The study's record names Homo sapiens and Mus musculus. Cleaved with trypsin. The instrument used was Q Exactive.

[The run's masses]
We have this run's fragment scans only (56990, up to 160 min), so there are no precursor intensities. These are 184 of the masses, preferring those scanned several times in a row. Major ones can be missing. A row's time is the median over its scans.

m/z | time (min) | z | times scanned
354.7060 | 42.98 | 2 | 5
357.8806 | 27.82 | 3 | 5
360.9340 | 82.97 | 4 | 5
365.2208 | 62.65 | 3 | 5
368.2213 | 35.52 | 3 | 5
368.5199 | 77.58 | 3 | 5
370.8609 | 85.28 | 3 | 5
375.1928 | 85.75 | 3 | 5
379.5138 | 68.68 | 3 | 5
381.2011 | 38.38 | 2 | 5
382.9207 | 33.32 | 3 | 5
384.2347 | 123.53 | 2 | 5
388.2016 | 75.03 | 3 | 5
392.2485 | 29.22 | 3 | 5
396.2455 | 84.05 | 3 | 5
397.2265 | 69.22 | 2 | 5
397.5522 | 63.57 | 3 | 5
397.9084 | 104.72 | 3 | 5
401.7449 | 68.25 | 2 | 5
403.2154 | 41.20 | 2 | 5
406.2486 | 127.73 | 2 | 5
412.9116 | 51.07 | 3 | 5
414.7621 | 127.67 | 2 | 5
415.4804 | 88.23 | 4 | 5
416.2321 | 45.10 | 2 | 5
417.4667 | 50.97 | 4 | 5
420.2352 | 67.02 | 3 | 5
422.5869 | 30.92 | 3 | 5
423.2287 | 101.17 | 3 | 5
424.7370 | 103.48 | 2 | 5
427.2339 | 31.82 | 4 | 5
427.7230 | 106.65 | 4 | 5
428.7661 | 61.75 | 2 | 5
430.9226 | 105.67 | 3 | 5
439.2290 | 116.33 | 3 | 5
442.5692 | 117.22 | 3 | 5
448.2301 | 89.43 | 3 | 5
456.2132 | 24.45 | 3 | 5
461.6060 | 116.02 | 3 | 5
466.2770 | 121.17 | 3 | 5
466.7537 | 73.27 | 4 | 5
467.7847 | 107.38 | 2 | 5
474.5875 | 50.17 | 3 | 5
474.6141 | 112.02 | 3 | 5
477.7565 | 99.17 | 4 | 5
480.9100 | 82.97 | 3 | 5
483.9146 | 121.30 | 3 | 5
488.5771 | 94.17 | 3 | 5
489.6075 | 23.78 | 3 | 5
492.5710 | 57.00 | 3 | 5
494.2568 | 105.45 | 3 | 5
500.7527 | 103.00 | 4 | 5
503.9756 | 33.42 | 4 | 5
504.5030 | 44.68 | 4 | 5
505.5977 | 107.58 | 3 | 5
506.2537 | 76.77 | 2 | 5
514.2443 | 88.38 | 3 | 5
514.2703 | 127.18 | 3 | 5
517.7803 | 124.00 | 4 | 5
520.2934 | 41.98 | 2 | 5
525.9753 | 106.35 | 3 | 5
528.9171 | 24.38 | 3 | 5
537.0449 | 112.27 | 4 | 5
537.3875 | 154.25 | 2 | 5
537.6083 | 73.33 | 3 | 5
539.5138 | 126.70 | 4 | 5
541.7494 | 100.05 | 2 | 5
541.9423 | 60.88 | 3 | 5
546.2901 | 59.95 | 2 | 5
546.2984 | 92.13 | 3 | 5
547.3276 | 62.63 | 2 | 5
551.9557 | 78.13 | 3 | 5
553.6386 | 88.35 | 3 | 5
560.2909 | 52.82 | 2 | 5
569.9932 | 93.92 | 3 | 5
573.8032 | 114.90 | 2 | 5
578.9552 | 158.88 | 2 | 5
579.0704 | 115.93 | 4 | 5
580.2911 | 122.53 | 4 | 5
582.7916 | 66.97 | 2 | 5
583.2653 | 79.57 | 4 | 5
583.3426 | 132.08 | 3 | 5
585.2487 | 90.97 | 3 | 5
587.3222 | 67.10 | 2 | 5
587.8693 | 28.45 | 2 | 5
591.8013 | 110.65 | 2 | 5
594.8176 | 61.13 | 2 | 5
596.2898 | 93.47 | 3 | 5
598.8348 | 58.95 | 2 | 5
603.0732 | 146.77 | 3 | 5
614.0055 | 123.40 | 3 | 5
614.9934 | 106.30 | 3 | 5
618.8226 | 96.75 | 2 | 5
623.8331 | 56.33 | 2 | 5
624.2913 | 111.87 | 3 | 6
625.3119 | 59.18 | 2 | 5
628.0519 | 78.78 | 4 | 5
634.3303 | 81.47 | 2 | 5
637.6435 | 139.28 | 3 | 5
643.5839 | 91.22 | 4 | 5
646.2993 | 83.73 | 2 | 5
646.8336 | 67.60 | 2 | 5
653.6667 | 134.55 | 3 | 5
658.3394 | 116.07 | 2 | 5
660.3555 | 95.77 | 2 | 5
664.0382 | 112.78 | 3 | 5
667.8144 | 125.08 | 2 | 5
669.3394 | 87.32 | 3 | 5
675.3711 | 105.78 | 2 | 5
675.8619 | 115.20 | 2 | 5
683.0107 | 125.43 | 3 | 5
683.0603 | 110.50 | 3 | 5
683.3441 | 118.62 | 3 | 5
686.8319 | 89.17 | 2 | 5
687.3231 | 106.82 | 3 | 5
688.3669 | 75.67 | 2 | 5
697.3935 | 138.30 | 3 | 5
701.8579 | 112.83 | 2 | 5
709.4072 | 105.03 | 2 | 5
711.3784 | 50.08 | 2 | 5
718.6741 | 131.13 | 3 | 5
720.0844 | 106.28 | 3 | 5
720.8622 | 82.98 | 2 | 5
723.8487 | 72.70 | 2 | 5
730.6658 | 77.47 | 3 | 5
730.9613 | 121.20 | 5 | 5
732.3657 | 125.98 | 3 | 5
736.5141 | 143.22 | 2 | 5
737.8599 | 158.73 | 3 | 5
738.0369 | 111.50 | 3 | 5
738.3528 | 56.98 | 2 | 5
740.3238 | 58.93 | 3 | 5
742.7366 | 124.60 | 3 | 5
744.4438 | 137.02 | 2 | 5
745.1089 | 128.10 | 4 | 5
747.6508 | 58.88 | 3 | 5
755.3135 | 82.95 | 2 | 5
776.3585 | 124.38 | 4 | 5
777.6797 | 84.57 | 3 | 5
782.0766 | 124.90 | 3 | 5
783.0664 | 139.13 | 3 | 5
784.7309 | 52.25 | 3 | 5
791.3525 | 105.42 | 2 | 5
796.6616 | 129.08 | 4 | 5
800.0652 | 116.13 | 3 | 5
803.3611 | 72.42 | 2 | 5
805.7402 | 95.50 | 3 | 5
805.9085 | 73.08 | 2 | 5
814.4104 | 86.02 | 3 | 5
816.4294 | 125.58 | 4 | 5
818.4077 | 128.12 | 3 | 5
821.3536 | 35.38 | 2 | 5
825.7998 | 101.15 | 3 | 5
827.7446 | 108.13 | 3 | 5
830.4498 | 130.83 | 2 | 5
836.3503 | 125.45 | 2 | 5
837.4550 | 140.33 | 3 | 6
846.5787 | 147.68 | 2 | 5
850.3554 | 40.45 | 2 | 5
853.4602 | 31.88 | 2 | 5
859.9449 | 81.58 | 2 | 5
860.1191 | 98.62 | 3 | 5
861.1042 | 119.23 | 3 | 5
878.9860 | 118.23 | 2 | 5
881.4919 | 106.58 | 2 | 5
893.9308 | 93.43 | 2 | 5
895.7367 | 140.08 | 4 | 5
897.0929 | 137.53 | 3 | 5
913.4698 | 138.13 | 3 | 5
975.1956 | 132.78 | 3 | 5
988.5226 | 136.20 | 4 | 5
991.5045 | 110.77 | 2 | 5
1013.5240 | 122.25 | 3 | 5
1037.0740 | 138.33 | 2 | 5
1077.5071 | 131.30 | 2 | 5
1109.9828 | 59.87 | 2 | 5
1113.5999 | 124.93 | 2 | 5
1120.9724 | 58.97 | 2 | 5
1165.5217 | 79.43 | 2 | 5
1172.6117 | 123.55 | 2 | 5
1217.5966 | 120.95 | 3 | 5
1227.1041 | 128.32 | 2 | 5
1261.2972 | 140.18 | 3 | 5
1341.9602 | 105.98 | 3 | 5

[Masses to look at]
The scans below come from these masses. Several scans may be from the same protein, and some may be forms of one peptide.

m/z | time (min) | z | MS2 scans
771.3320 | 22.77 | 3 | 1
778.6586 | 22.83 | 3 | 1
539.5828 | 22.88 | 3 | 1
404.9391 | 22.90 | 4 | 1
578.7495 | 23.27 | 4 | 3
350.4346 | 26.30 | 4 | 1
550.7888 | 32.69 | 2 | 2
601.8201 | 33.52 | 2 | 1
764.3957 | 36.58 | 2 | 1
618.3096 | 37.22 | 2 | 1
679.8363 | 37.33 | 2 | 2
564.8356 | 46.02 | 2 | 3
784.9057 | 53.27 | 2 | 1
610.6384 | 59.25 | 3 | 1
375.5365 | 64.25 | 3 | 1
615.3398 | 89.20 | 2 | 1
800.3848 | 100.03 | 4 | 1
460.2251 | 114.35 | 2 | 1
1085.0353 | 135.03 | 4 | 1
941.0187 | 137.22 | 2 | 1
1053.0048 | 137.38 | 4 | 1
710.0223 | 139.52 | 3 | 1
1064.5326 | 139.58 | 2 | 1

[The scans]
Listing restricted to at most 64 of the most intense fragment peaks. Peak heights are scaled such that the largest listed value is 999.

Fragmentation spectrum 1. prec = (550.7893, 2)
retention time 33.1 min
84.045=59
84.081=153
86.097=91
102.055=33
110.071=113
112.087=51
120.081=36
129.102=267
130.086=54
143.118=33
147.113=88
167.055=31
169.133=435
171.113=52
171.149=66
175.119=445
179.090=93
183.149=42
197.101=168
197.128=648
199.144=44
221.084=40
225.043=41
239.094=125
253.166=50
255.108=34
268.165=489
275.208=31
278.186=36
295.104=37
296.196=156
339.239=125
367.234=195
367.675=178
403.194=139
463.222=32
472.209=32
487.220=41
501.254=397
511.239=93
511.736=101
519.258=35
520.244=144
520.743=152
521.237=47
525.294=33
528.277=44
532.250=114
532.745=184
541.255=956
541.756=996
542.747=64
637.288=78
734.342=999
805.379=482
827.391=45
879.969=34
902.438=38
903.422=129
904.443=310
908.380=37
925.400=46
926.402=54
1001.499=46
Peak labels: 175.119: y1, 463.222: y5, 637.288: y7, 734.342: y8, 367.675: y8++, 805.379: y9, 403.194: y9++, 904.443: y10, 1001.499: y11, 501.254: y11++, 197.128: b2, 296.196: b3, 367.234: b4, 532.250: y6-H2O, 278.186: b3-H2O, 169.133: a2, 339.239: a4, 143.118: VA-CO internal, 171.113: VA internal, 268.165: PVA internal, 112.087: R-NH3 immonium
Proposed sequence: VPVAPSSSSGGR 99%
Protein: sn-1-specific diacylglycerol lipase ABHD11 (ABHD11, Q8NFV4)

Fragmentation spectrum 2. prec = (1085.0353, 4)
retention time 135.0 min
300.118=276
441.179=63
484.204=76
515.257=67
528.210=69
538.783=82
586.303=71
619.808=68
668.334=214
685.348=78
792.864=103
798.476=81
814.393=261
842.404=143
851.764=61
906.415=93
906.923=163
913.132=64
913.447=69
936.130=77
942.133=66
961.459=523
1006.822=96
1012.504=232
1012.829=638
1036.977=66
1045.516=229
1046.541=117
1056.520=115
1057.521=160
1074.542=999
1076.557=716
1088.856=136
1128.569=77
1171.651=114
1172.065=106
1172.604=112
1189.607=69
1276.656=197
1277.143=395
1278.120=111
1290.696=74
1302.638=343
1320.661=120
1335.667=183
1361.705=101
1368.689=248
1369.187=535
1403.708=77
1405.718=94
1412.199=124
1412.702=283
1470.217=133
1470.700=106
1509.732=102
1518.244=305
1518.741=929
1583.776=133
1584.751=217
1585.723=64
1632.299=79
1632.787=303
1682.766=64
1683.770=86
Peak labels: 1076.557: y9, 538.783: y9++, 1290.696: y11, 1405.718: y12, 1276.656: y23++, 1368.689: y25++, 1412.199: y26++, 1518.244: y28++, 1012.504: y28+++, 1583.776: y29++, 1632.299: y30++, 685.348: b6, 814.393: b7, 961.459: b8, 1074.542: b9, 586.303: b10++, 1302.638: b11, 1171.651: y10-H2O, 1172.604: y10-NH3, 1403.708: y26-NH3++, 1509.732: y28-NH3++, 668.334: b6-NH3, 1056.520: b9-H2O, 1057.521: b9-NH3, 792.864: b14-NH3++, 300.118: PDS internal, 441.179: PMPD internal, 484.204: PDSPS internal, 528.210: PMPDS internal, 1012.829: y28+++ iso1, 1369.187: y25++ iso1, 1412.702: y26++ iso1, 1518.741: y28++ iso1
Proposed sequence: KELENAEFIPMPDSPSPLSAAFSESEKDTLPYEELQGLK 90%
Protein: Serine/threonine-protein kinase Nek9 (NEK9, Q8TD19)

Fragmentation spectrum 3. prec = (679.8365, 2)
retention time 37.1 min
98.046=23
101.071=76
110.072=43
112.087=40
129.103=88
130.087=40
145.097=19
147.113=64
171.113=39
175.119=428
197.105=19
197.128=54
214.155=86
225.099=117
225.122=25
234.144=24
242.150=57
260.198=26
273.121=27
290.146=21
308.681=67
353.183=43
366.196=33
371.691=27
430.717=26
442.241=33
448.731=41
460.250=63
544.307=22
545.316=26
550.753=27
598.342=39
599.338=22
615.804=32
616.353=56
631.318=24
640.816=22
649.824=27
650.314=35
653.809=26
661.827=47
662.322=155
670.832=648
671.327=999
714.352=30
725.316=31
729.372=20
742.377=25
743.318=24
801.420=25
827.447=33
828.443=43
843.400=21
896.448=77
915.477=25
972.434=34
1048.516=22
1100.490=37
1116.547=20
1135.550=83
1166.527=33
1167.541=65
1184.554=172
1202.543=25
Peak labels: 175.119: y1, 290.146: y2, 460.250: y4, 616.353: y5, 308.681: y5++, 366.196: y6++, 430.717: y7++, 615.804: y10++, 242.150: b2, 743.318: b6, 1184.554: b10, 273.121: y2-NH3, 442.241: y4-H2O, 598.342: y5-H2O, 599.338: y5-NH3, 714.352: y6-NH3, 843.400: y7-NH3, 972.434: y8-NH3, 1100.490: y9-NH3, 550.753: y9-NH3++, 225.122: b2-NH3, 353.183: b3-NH3, 725.316: b6-H2O, 1166.527: b10-H2O, 1167.541: b10-NH3, 101.071: a1, 214.155: a2, 670.832: precursor-H2O++, 671.327: precursor-NH3++, 171.113: GI internal, 112.087: R-NH3 immonium
Proposed sequence: QLQEEDRGIDR 99%
Protein: Calcium uniporter protein, mitochondrial (MCU, Q8NE86)

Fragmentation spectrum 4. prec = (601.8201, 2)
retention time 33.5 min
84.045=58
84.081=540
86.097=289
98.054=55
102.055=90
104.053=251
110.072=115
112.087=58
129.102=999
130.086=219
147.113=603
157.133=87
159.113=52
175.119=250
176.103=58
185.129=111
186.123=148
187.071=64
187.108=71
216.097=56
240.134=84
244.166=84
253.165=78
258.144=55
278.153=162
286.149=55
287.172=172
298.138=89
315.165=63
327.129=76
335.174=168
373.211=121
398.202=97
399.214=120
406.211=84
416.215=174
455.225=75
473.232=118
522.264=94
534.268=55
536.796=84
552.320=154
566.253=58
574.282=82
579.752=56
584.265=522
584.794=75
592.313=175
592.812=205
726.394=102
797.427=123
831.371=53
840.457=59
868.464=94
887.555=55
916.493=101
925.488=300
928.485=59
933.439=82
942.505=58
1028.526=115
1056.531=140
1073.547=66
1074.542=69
Peak labels: 147.113: y1, 278.153: y2, 335.174: y3, 406.211: y4, 534.268: y6, 933.439: y11, 726.394: b8, 797.427: b9, 399.214: b9++, 868.464: b10, 925.488: b11, 1056.531: b12, 129.102: y1-H2O, 130.086: y1-NH3, 253.165: b2-NH3, 1028.526: a12, 592.812: precursor-H2O++, 84.045: E-H2O immonium, 84.081: K-NH3 immonium, 86.097: L/I immonium, 102.055: E immonium, 104.053: M immonium, 112.087: R-NH3 immonium
Proposed sequence: LRGEAAAGAAGMK 99%
Protein: Kinesin light chain 3 (KLC3, Q6P597)

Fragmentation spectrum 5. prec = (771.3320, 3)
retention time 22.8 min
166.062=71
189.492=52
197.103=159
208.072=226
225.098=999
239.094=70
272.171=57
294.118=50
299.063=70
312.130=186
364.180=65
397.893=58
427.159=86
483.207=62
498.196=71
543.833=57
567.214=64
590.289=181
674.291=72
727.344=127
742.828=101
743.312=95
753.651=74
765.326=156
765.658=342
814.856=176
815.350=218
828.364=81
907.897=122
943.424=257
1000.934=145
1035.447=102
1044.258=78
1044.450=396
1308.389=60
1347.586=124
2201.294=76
Peak labels: 272.171: y2, 590.289: y6, 727.344: y7, 364.180: y7++, 943.424: y9, 1347.586: y13, 674.291: y13++, 742.828: y14++, 814.856: y16++, 907.897: y18++, 1000.934: y20++, 1044.450: y21++, 225.098: b2, 312.130: b3, 427.159: b4, 498.196: b5, 828.364: b9, 483.207: b10++, 1035.447: y21-H2O++, 294.118: b3-H2O, 567.214: b6-H2O, 197.103: a2, 765.326: precursor-H2O+++, 765.658: precursor-NH3+++
Proposed sequence: SHSDASVGSHSSTESEHGSSSPR 99%
Protein: Dynamin-binding protein (DNMBP, Q6XZF7)

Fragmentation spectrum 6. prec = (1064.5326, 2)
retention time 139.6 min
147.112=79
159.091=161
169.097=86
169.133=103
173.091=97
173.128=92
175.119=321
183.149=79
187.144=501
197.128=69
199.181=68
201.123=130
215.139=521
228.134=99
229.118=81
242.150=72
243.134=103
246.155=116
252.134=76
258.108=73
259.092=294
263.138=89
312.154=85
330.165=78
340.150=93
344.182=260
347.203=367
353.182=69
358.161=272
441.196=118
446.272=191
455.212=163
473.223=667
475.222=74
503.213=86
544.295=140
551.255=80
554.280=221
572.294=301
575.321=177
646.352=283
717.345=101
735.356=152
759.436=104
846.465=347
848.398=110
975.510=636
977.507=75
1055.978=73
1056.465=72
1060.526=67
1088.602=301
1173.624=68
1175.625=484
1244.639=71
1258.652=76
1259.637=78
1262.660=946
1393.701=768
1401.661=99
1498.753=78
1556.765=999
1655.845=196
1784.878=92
Peak labels: 175.119: y1, 246.155: y2, 347.203: y3, 446.272: y4, 575.321: y5, 646.352: y6, 759.436: y7, 846.465: y8, 975.510: y9, 1088.602: y10, 1175.625: y11, 1262.660: y12, 1393.701: y13, 1556.765: y14, 1655.845: y15, 1784.878: y16, 215.139: b2, 344.182: b3, 473.223: b4, 572.294: b5, 735.356: b6, 1244.639: y12-H2O, 197.128: b2-H2O, 455.212: b4-H2O, 554.280: b5-H2O, 717.345: b6-H2O, 187.144: a2, 544.295: a5, 173.091: TA internal, 173.128: SI-CO internal, 201.123: SI internal, 229.118: EV internal, 243.134: IE internal, 259.092: EE internal, 263.138: VY internal, 312.154: SIE-H2O internal, 330.165: SIE internal, 340.150: EEV-H2O internal, 358.161: EEV internal
Proposed sequence: TIEEVYMSSIESLAEVTAR 99%
Protein: Protein NOXP20 (FAM114A1, Q8IWE2)

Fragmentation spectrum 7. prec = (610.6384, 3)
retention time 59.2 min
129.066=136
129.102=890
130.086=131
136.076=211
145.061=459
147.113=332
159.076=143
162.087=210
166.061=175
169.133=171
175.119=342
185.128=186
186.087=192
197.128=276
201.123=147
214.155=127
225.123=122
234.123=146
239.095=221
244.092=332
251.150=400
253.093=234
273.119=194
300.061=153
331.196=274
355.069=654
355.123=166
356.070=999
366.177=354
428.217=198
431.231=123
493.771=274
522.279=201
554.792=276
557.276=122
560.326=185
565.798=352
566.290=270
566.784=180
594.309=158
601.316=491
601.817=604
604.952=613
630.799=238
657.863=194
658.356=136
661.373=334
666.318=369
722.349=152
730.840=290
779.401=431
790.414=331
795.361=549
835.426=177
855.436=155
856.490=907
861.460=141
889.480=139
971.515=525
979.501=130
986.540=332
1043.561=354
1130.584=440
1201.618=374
Peak labels: 147.113: y1, 560.326: y5, 661.373: y6, 790.414: y7, 889.480: y8, 986.540: y9, 493.771: y9++, 1043.561: y10, 522.279: y10++, 1130.584: y11, 565.798: y11++, 1201.618: y12, 601.316: y12++, 657.863: y13++, 779.401: y16++, 145.061: b2, 273.119: b3, 129.102: y1-H2O, 130.086: y1-NH3, 557.276: y11-NH3++, 244.092: GDA internal, 601.817: y12++ iso1
Proposed sequence: SGQGDALASGPVETGPMKK 99%
Protein: Serine/threonine-protein kinase mTOR (MTOR, P42345)

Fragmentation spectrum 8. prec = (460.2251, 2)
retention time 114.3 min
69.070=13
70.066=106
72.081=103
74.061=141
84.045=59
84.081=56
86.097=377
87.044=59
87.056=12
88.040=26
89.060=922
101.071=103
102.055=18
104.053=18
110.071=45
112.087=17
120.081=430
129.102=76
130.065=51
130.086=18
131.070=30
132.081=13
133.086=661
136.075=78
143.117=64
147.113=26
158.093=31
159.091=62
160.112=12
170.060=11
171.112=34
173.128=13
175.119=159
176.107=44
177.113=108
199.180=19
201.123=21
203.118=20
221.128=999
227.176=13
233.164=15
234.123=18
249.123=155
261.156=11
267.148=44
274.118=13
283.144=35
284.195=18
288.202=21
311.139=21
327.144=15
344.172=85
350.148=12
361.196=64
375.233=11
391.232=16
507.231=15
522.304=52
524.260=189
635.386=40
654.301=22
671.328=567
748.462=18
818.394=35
Peak labels: 175.119: y1, 288.202: y2, 671.328: y5, 818.394: y6, 249.123: b2, 158.093: y1-NH3, 654.301: y5-NH3, 74.061: a1, 221.128: a2, 86.097: L/I immonium, 88.040: D immonium, 104.053: M immonium, 110.071: H immonium, 112.087: R-NH3 immonium, 120.081: F immonium
Proposed sequence: TFMDHLR 90%
Protein: E3 ubiquitin-protein ligase UBR2 (UBR2, Q8IWV8)

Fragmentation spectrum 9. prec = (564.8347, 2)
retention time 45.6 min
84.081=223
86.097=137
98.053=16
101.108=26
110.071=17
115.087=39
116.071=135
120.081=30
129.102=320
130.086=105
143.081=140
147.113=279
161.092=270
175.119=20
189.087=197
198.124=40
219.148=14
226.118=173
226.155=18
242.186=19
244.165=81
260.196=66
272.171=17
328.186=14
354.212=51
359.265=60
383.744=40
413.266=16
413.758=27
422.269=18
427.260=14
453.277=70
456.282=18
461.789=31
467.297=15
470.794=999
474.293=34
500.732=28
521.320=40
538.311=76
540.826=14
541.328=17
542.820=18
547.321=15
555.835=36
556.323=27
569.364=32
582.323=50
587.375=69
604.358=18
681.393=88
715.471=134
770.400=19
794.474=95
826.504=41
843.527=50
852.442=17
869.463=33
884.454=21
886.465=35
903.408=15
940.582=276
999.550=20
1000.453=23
Peak labels: 147.113: y1, 260.196: y2, 359.265: y3, 474.293: y4, 587.375: y5, 715.471: y6, 843.527: y7, 422.269: y7++, 940.582: y8, 470.794: y8++, 521.320: y9++, 189.087: b2, 770.400: b7, 129.102: y1-H2O, 130.086: y1-NH3, 242.186: y2-H2O, 456.282: y4-H2O, 569.364: y5-H2O, 826.504: y7-NH3, 413.266: y7-H2O++, 413.758: y7-NH3++, 461.789: y8-H2O++, 852.442: b8-NH3, 161.092: a2, 555.835: precursor-H2O++, 556.323: precursor-NH3++, 198.124: PQ-CO internal, 226.118: PQ internal, 328.186: LDV internal, 354.212: PQK internal, 467.297: PQKL internal, 582.323: PQKLD internal, 681.393: PQKLDV internal, 84.081: K-NH3 immonium, 86.097: L/I immonium, 101.108: K immonium
Proposed sequence: STPQKLDVIK 99%
Protein: Serine/threonine-protein kinase Nek9 (NEK9, Q8TD19)

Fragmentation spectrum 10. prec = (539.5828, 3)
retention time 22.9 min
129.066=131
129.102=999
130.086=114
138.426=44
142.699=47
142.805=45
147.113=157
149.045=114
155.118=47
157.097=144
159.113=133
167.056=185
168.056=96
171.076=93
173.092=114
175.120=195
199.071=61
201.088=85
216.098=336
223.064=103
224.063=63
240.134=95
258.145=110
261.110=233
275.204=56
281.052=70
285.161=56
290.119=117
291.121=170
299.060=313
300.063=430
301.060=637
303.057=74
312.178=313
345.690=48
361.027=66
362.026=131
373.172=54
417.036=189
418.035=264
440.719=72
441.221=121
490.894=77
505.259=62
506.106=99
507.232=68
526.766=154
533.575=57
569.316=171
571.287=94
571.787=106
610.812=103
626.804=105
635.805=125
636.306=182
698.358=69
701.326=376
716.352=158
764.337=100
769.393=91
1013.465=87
Peak labels: 175.120: y1, 312.178: y2, 441.221: y3, 569.316: y4, 285.161: y4++, 698.358: y5, 769.393: y6, 1013.465: y8, 507.232: y8++, 571.287: y9++, 635.805: y10++, 701.326: y11++, 216.098: b2, 440.719: y7-H2O++, 626.804: y10-H2O++, 199.071: b2-NH3, 533.575: precursor-H2O+++, 373.172: EKD internal, 571.787: y9++ iso1, 636.306: y10++ iso1
Proposed sequence: TNMEKDEAEKEHR 99%
Protein: Serologically defined colon cancer antigen 8 (SDCCAG8, Q86SQ7)

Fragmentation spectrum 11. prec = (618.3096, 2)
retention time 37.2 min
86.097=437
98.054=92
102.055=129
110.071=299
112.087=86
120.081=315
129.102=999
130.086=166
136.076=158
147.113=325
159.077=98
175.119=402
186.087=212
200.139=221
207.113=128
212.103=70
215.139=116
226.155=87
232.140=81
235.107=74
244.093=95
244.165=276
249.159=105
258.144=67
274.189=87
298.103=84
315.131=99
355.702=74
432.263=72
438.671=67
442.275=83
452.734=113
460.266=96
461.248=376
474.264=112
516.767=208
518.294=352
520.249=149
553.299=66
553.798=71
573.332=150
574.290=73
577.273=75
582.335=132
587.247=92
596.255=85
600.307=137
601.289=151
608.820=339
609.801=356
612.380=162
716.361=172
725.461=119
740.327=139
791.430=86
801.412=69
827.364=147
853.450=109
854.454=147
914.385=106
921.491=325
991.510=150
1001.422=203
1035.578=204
Peak labels: 175.119: y1, 232.140: y2, 474.264: y4, 573.332: y5, 355.702: y6++, 921.491: y8, 461.248: y8++, 186.087: b2, 315.131: b3, 452.734: y8-NH3++, 516.767: y9-H2O++, 298.103: b3-NH3, 609.801: precursor-NH3++, 577.273: PNHVE internal, 86.097: L/I immonium, 102.055: E immonium, 110.071: H immonium, 112.087: R-NH3 immonium
Proposed sequence: ANEPNHVELGR 99%
Protein: Vacuolar protein sorting-associated protein 18 homolog (VPS18, Q9P253)

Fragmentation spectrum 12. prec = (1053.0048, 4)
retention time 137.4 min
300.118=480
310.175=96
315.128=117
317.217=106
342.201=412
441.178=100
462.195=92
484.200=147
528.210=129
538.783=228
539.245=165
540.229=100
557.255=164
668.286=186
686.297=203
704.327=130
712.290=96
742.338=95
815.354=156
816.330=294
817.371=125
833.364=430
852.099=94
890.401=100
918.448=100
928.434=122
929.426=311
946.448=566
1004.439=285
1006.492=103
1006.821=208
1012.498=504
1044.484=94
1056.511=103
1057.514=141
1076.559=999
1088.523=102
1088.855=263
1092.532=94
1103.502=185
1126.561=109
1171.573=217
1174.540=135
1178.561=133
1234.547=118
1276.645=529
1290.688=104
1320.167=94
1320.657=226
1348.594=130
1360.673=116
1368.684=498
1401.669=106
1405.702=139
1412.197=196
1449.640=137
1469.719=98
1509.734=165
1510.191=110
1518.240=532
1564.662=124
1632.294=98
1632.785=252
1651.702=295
Compared with scan 2, the neutral mass is about 128.12 Da lighter. The peaks in common include scan 2's y11, y12, y23++, y25++, y26++, y28++, y28+++ and y30++. Shifted by that mass: scan 2's b11 to 1174.540 (b10 here).
Peak labels: 317.217: y3, 1076.559: y9, 538.783: y9++, 1290.688: y11, 1405.702: y12, 1092.532: y19++, 1171.573: y21++, 1276.645: y23++, 1320.167: y24++, 1368.684: y25++, 1412.197: y26++, 1469.719: y27++, 1518.240: y28++, 1012.498: y28+++, 1632.294: y30++, 1088.523: y30+++, 1360.673: y37+++, 557.255: b5, 686.297: b6, 833.364: b7, 946.448: b8, 1174.540: b10, 1509.734: y28-NH3++, 539.245: b5-H2O, 540.229: b5-NH3, 668.286: b6-H2O, 815.354: b7-H2O, 816.330: b7-NH3, 928.434: b8-H2O, 929.426: b8-NH3, 918.448: a8, 300.118: PDS internal, 315.128: ENA internal, 441.178: PMPD internal, 462.195: NAEF internal, 484.200: PDSPS internal, 528.210: PMPDS internal, 1088.855: y30+++ iso1, 1632.785: y30++ iso1
Proposed sequence: ELENAEFIPMPDSPSPLSAAFSESEKDTLPYEELQGLK 90%
Protein: Serine/threonine-protein kinase Nek9 (NEK9, Q8TD19)

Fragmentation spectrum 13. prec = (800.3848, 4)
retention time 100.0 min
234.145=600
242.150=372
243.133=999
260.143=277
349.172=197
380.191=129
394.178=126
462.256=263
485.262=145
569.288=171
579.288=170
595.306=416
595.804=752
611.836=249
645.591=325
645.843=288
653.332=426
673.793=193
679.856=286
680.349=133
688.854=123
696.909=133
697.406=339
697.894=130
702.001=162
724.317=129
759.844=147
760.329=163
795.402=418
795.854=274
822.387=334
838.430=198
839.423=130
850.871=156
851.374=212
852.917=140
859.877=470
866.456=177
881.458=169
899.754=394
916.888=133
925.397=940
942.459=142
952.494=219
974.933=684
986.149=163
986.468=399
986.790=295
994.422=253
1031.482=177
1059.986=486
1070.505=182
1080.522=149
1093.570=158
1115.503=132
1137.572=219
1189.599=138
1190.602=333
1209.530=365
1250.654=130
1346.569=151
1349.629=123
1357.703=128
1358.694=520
Peak labels: 234.145: y2, 349.172: y3, 462.256: y4, 822.387: y8, 994.422: y10, 1209.530: y12, 1346.569: y13, 673.793: y13++, 724.317: y14++, 759.844: y15++, 859.877: y17++, 925.397: y18++, 974.933: y19++, 1031.482: y20++, 1059.986: y21++, 899.754: y27+++, 942.459: y28+++, 243.133: b2, 881.458: b8, 952.494: b9, 1137.572: b11, 569.288: b11++, 1250.654: b12, 850.871: y17-H2O++, 851.374: y17-NH3++, 916.888: y18-NH3++, 1115.503: y22-NH3++, 260.143: MK internal, 380.191: PGPQ internal, 579.288: PGPQAQ internal
Proposed sequence: LEMKPGPQAQGLVMEAATHSQGDGSTDLDSK 99%
Protein: Dynamin-binding protein (DNMBP, Q6XZF7)

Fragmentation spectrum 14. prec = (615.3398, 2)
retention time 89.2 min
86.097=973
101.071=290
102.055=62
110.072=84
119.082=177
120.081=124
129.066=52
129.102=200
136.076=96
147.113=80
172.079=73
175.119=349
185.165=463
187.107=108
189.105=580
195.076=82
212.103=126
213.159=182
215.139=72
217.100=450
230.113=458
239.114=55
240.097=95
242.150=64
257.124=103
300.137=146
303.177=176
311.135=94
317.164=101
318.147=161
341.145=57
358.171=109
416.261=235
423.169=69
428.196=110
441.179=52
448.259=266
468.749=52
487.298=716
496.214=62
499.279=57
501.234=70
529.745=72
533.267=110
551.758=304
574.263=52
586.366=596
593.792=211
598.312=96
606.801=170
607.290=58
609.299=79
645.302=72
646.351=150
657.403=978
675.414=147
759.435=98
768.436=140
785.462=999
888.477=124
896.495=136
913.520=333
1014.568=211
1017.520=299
Peak labels: 175.119: y1, 533.267: y4, 646.351: y5, 759.435: y6, 888.477: y7, 1017.520: y8, 213.159: b2, 185.165: a2, 86.097: L/I immonium, 101.071: Q immonium, 102.055: E immonium
Proposed sequence: VIEELLQTER 99%
Protein: Dynamin-binding protein (DNMBP, Q6XZF7)

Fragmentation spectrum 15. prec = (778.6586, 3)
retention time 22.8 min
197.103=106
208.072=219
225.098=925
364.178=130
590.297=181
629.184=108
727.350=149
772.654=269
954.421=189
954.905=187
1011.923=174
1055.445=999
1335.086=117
Peak labels: 590.297: y6, 727.350: y7, 364.178: y7++, 954.421: y19++, 1011.923: y20++, 1055.445: y21++, 225.098: b2, 197.103: a2, 772.654: precursor-H2O+++
Proposed sequence: SHSDASVGSHSSTESEHGSSSPR and a sodium ion in place of a proton (+21.982 Da), position not fixed by the fragments 40%
Protein: Dynamin-binding protein (DNMBP, Q6XZF7), if the peptide is right

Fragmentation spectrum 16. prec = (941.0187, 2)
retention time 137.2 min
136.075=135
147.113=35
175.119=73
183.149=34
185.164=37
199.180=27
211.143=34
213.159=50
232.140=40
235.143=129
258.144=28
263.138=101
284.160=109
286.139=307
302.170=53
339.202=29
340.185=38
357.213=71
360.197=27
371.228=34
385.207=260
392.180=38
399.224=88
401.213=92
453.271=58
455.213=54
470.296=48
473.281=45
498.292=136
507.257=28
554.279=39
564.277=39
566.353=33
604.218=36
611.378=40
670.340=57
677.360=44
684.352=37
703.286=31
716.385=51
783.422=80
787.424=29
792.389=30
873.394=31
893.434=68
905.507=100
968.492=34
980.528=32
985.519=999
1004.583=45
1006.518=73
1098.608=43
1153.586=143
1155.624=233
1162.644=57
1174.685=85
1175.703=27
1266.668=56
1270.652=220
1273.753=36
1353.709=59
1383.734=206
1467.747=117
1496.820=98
Peak labels: 175.119: y1, 232.140: y2, 360.197: y3, 473.281: y4, 716.385: y6, 787.424: y7, 985.519: y9, 1098.608: y10, 1155.624: y11, 1270.652: y12, 1383.734: y13, 1496.820: y14, 286.139: b3, 385.207: b4, 498.292: b5, 611.378: b6, 783.422: b8, 968.492: y9-NH3, 258.144: a3, 357.213: a4, 470.296: a5, 183.149: IP-CO internal, 185.164: LV-CO internal, 211.143: IP internal, 213.159: LV internal, 399.224: ILDG internal
Proposed sequence: GDLVILDGIPTAGWLQGR 99%
Protein: Dynamin-binding protein (DNMBP, Q6XZF7)

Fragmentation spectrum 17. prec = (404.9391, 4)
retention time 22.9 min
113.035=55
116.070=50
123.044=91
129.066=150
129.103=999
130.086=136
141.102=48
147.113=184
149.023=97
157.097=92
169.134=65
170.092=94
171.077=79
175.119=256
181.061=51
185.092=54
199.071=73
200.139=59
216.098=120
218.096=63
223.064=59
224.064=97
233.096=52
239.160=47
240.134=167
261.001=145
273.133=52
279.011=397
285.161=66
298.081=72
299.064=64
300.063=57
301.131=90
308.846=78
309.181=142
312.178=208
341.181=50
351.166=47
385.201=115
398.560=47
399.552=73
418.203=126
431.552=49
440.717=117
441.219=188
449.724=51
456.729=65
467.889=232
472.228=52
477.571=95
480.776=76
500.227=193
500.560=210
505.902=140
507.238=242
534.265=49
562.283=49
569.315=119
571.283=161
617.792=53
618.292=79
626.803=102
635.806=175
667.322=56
The same neutral mass as scan 10, in a different charge state and at about the same time. Recurring here: scan 10's y1, y2, y3, y4, y4++, y8++, y9++ and y10++.
Peak labels: 175.119: y1, 312.178: y2, 441.219: y3, 569.315: y4, 285.161: y4++, 385.201: y6++, 449.724: y7++, 507.238: y8++, 571.283: y9++, 635.806: y10++, 467.889: y11+++, 351.166: y11++++, 505.902: y12+++, 216.098: b2, 440.717: y7-H2O++, 562.283: y9-H2O++, 626.803: y10-H2O++, 199.071: b2-NH3
Proposed sequence: TNMEKDEAEKEHR 99%
Protein: Serologically defined colon cancer antigen 8 (SDCCAG8, Q86SQ7)

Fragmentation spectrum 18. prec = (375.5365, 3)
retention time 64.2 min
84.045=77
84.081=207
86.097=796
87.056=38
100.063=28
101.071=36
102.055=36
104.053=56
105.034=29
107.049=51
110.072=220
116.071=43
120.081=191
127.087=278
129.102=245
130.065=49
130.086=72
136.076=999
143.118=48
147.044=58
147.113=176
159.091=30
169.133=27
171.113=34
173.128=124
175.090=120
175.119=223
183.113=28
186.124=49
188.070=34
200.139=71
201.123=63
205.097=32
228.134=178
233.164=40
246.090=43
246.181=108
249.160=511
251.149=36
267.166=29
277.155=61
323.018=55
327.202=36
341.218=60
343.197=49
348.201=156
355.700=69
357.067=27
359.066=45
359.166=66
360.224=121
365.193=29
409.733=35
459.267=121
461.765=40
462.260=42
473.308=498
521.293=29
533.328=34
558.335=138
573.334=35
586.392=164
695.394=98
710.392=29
Peak labels: 175.119: y1, 459.267: y4, 558.335: y5, 695.394: y6, 348.201: y6++, 461.765: y8++, 175.090: a2, 365.193: NLH internal, 86.097: L/I immonium, 87.056: N immonium, 104.053: M immonium, 110.072: H immonium
Proposed sequence: AMNLHVGNLR 98%
Protein: Tyrosine-protein phosphatase non-receptor type 23 (PTPN23, Q9H3S7)

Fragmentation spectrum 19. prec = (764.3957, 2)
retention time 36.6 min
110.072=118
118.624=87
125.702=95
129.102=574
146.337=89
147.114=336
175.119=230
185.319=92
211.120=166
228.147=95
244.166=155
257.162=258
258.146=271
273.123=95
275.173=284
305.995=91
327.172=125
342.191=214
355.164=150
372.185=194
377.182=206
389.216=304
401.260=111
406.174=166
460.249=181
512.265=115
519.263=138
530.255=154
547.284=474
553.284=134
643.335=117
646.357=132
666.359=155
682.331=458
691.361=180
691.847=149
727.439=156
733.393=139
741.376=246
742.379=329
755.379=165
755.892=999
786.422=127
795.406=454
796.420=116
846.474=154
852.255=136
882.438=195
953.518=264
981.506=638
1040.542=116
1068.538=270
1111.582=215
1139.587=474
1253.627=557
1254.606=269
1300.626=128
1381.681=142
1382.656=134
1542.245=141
Peak labels: 147.114: y1, 275.173: y2, 389.216: y3, 460.249: y4, 547.284: y5, 646.357: y6, 733.393: y7, 846.474: y8, 1300.626: y12, 228.147: b2, 342.191: b3, 553.284: b5, 682.331: b6, 795.406: b7, 882.438: b8, 981.506: b9, 1068.538: b10, 1139.587: b11, 1253.627: b12, 1381.681: b13, 129.102: y1-H2O, 257.162: y2-H2O, 258.146: y2-NH3, 372.185: y3-NH3, 530.255: y5-NH3, 211.120: b2-NH3, 953.518: a9, 1111.582: a11, 755.379: precursor-H2O++, 755.892: precursor-NH3++, 273.123: SAN internal
Proposed sequence: ARNPNELSVSANQK 99%
Protein: Dynamin-binding protein (DNMBP, Q6XZF7)

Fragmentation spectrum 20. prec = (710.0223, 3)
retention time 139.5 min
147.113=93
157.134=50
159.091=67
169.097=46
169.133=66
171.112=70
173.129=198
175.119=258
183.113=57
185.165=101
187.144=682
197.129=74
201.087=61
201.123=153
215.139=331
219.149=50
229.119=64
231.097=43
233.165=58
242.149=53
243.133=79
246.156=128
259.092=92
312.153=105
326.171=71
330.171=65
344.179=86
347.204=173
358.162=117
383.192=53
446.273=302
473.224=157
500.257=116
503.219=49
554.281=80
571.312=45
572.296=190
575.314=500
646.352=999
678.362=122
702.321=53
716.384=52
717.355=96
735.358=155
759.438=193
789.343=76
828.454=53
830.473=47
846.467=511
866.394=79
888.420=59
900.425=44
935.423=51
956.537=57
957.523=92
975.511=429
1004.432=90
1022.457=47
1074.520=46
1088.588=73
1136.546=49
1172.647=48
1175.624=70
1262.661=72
The same neutral mass as scan 6, at another charge and at about the same time. The peaks in common include scan 6's y5, y6, y7, y8, y9, y10, y11 and y12.
Peak labels: 175.119: y1, 246.156: y2, 347.204: y3, 446.273: y4, 575.314: y5, 646.352: y6, 759.438: y7, 846.467: y8, 975.511: y9, 1088.588: y10, 1175.624: y11, 1262.661: y12, 215.139: b2, 344.179: b3, 473.224: b4, 572.296: b5, 735.358: b6, 866.394: b7, 828.454: y8-H2O, 197.129: b2-H2O, 326.171: b3-H2O, 554.281: b5-H2O, 935.423: b8-H2O, 1022.457: b9-H2O, 187.144: a2, 173.129: SI-CO internal, 183.113: SI-H2O internal, 201.087: AE internal, 201.123: SI internal, 229.119: EV internal, 231.097: EE-CO internal, 243.133: IE internal, 259.092: EE internal, 358.162: EEV internal
Proposed sequence: TIEEVYMSSIESLAEVTAR 99%
Protein: Protein NOXP20 (FAM114A1, Q8IWE2)

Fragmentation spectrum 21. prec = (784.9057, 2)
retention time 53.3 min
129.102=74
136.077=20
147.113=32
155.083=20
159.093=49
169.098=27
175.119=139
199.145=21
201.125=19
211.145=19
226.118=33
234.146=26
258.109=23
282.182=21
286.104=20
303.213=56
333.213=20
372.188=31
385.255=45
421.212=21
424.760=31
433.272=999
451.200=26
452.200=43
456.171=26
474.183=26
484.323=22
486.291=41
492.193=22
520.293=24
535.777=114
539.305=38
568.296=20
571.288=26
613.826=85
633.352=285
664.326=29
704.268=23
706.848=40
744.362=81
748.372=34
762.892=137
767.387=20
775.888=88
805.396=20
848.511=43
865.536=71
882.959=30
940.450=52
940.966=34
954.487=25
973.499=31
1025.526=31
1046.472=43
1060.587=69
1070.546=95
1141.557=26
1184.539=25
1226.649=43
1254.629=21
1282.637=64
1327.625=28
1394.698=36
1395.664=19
Peak labels: 175.119: y1, 385.255: y3, 484.323: y4, 865.536: y7, 433.272: y7++, 539.305: y9++, 633.352: y11++, 492.193: b5, 704.268: b7, 1394.698: b13, 848.511: y7-NH3, 424.760: y7-NH3++, 1060.587: y9-NH3, 286.104: b3-H2O, 474.183: b5-H2O, 211.145: PL internal, 226.118: PQ internal
Proposed sequence: TSDSTPDPQRVPLR 90%
Protein: Nuclear pore complex protein Nup98-Nup96 (NUP98, P52948)
Probably mixed in: RATASEQPLAQEPPASGGSPATTK/3 at m/z 784.73, with 147.113: y1, 744.362: b7, 973.499: y11, 1070.546: y12, 1282.637: b12

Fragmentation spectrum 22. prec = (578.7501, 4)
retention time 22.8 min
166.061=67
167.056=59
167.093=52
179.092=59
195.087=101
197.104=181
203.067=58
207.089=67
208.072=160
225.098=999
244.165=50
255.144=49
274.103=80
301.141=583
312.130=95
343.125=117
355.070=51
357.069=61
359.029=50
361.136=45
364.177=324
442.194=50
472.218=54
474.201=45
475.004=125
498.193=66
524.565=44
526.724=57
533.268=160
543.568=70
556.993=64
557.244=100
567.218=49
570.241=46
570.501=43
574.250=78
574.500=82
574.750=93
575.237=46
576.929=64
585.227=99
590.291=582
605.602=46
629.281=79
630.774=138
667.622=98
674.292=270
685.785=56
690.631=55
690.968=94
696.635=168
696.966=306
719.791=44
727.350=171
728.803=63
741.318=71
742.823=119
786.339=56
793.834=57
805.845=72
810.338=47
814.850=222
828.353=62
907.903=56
Same neutral mass as scan 5, at another charge and at about the same time. Shared peaks include scan 5's b9, y6, y7, y7++, y13++, y14++, y16++ and y18++.
Peak labels: 533.268: y5, 590.291: y6, 727.350: y7, 364.177: y7++, 472.218: y9++, 630.774: y12++, 674.292: y13++, 742.823: y14++, 786.339: y15++, 524.565: y15+++, 814.850: y16++, 543.568: y16+++, 907.903: y18++, 605.602: y18+++, 629.281: y19+++, 667.622: y20+++, 696.635: y21+++, 556.993: y22++++, 225.098: b2, 312.130: b3, 498.193: b5, 585.227: b6, 741.318: b8, 828.353: b9, 526.724: b11++, 570.241: b12++, 728.803: b15++, 255.144: y2-NH3, 805.845: y16-H2O++, 207.089: b2-H2O, 567.218: b6-H2O, 810.338: b9-H2O, 474.201: b10-H2O++, 719.791: b15-H2O++, 197.104: a2, 574.250: precursor-H2O++++, 574.500: precursor-NH3++++, 167.093: HG-CO internal, 195.087: HG internal, 203.067: SD internal, 274.103: SDA internal, 361.136: SDAS internal, 557.244: y22++++ iso1, 574.750: precursor-NH3++++ iso1, 696.966: y21+++ iso1
Proposed sequence: SHSDASVGSHSSTESEHGSSSPR 99%
Protein: Dynamin-binding protein (DNMBP, Q6XZF7)

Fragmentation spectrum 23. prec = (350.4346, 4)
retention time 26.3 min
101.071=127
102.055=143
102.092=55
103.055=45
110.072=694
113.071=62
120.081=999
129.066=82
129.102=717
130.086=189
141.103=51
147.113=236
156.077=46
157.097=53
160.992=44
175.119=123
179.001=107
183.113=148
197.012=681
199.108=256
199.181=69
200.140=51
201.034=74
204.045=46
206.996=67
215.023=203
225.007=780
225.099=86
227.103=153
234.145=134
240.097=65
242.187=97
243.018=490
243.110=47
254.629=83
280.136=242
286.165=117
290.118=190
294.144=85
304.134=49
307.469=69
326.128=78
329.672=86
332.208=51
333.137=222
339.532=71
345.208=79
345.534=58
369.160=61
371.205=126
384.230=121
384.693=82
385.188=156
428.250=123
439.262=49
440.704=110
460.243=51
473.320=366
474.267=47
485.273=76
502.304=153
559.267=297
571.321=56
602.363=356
Peak labels: 147.113: y1, 234.145: y2, 371.205: y3, 559.267: y5, 280.136: y5++, 329.672: y6++, 242.187: b2, 428.250: b4, 485.273: b5, 129.102: y1-H2O, 130.086: y1-NH3, 243.110: y4-NH3++, 384.693: y7-H2O++, 385.188: y7-NH3++, 326.128: GMH internal, 101.071: Q immonium, 102.055: E immonium, 110.072: H immonium
Proposed sequence: KLEGGQQVGMHSK 99%
Protein: Serine/threonine-protein kinase Nek9 (NEK9, Q8TD19)

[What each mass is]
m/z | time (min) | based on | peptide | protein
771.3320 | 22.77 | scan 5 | SHSDASVGSHSSTESEHGSSSPR | DNMBP
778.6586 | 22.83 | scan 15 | SHSDASVGSHSSTESEHGSSSPR + a sodium ion in place of a proton (+21.982 Da) (site open) (only a guess) | DNMBP, if the peptide is right
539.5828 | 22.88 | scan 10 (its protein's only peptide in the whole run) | TNMEKDEAEKEHR | SDCCAG8 (rests on one peptide)
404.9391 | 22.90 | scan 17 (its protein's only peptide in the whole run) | TNMEKDEAEKEHR | SDCCAG8 (rests on one peptide)
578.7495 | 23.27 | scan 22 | SHSDASVGSHSSTESEHGSSSPR | DNMBP
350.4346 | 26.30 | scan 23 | KLEGGQQVGMHSK | NEK9
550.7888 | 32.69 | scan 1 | VPVAPSSSSGGR | ABHD11
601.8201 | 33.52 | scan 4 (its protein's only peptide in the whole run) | LRGEAAAGAAGMK | KLC3 (rests on one peptide)
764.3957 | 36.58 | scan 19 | ARNPNELSVSANQK | DNMBP
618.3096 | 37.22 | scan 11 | ANEPNHVELGR | VPS18
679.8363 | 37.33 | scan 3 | QLQEEDRGIDR | MCU
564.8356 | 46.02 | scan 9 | STPQKLDVIK | NEK9
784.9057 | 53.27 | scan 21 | TSDSTPDPQRVPLR | NUP98
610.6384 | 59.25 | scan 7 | SGQGDALASGPVETGPMKK | MTOR
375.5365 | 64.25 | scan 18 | AMNLHVGNLR | PTPN23
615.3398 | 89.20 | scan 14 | VIEELLQTER | DNMBP
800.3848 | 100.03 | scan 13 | LEMKPGPQAQGLVMEAATHSQGDGSTDLDSK | DNMBP
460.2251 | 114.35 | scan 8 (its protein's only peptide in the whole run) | TFMDHLR | UBR2 (rests on one peptide)
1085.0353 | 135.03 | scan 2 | KELENAEFIPMPDSPSPLSAAFSESEKDTLPYEELQGLK | NEK9
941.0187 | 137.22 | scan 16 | GDLVILDGIPTAGWLQGR | DNMBP
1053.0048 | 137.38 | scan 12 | ELENAEFIPMPDSPSPLSAAFSESEKDTLPYEELQGLK | NEK9
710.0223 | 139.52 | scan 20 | TIEEVYMSSIESLAEVTAR | FAM114A1
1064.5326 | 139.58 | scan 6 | TIEEVYMSSIESLAEVTAR | FAM114A1

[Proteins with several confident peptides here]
- Scans 2, 9, 12 and 23: 4 peptides of Serine/threonine-protein kinase Nek9 (NEK9, Q8TD19). These scans cover residues 357-366, 814-852 and 933-945 of its 979 residues.
- Scans 5, 13, 14, 16, 19 and 22: 5 peptides of Dynamin-binding protein (DNMBP, Q6XZF7). These scans cover residues 90-107, 521-551, 788-797, 1351-1373 and 1526-1539 of its 1577 residues. Scan 15 may belong here too.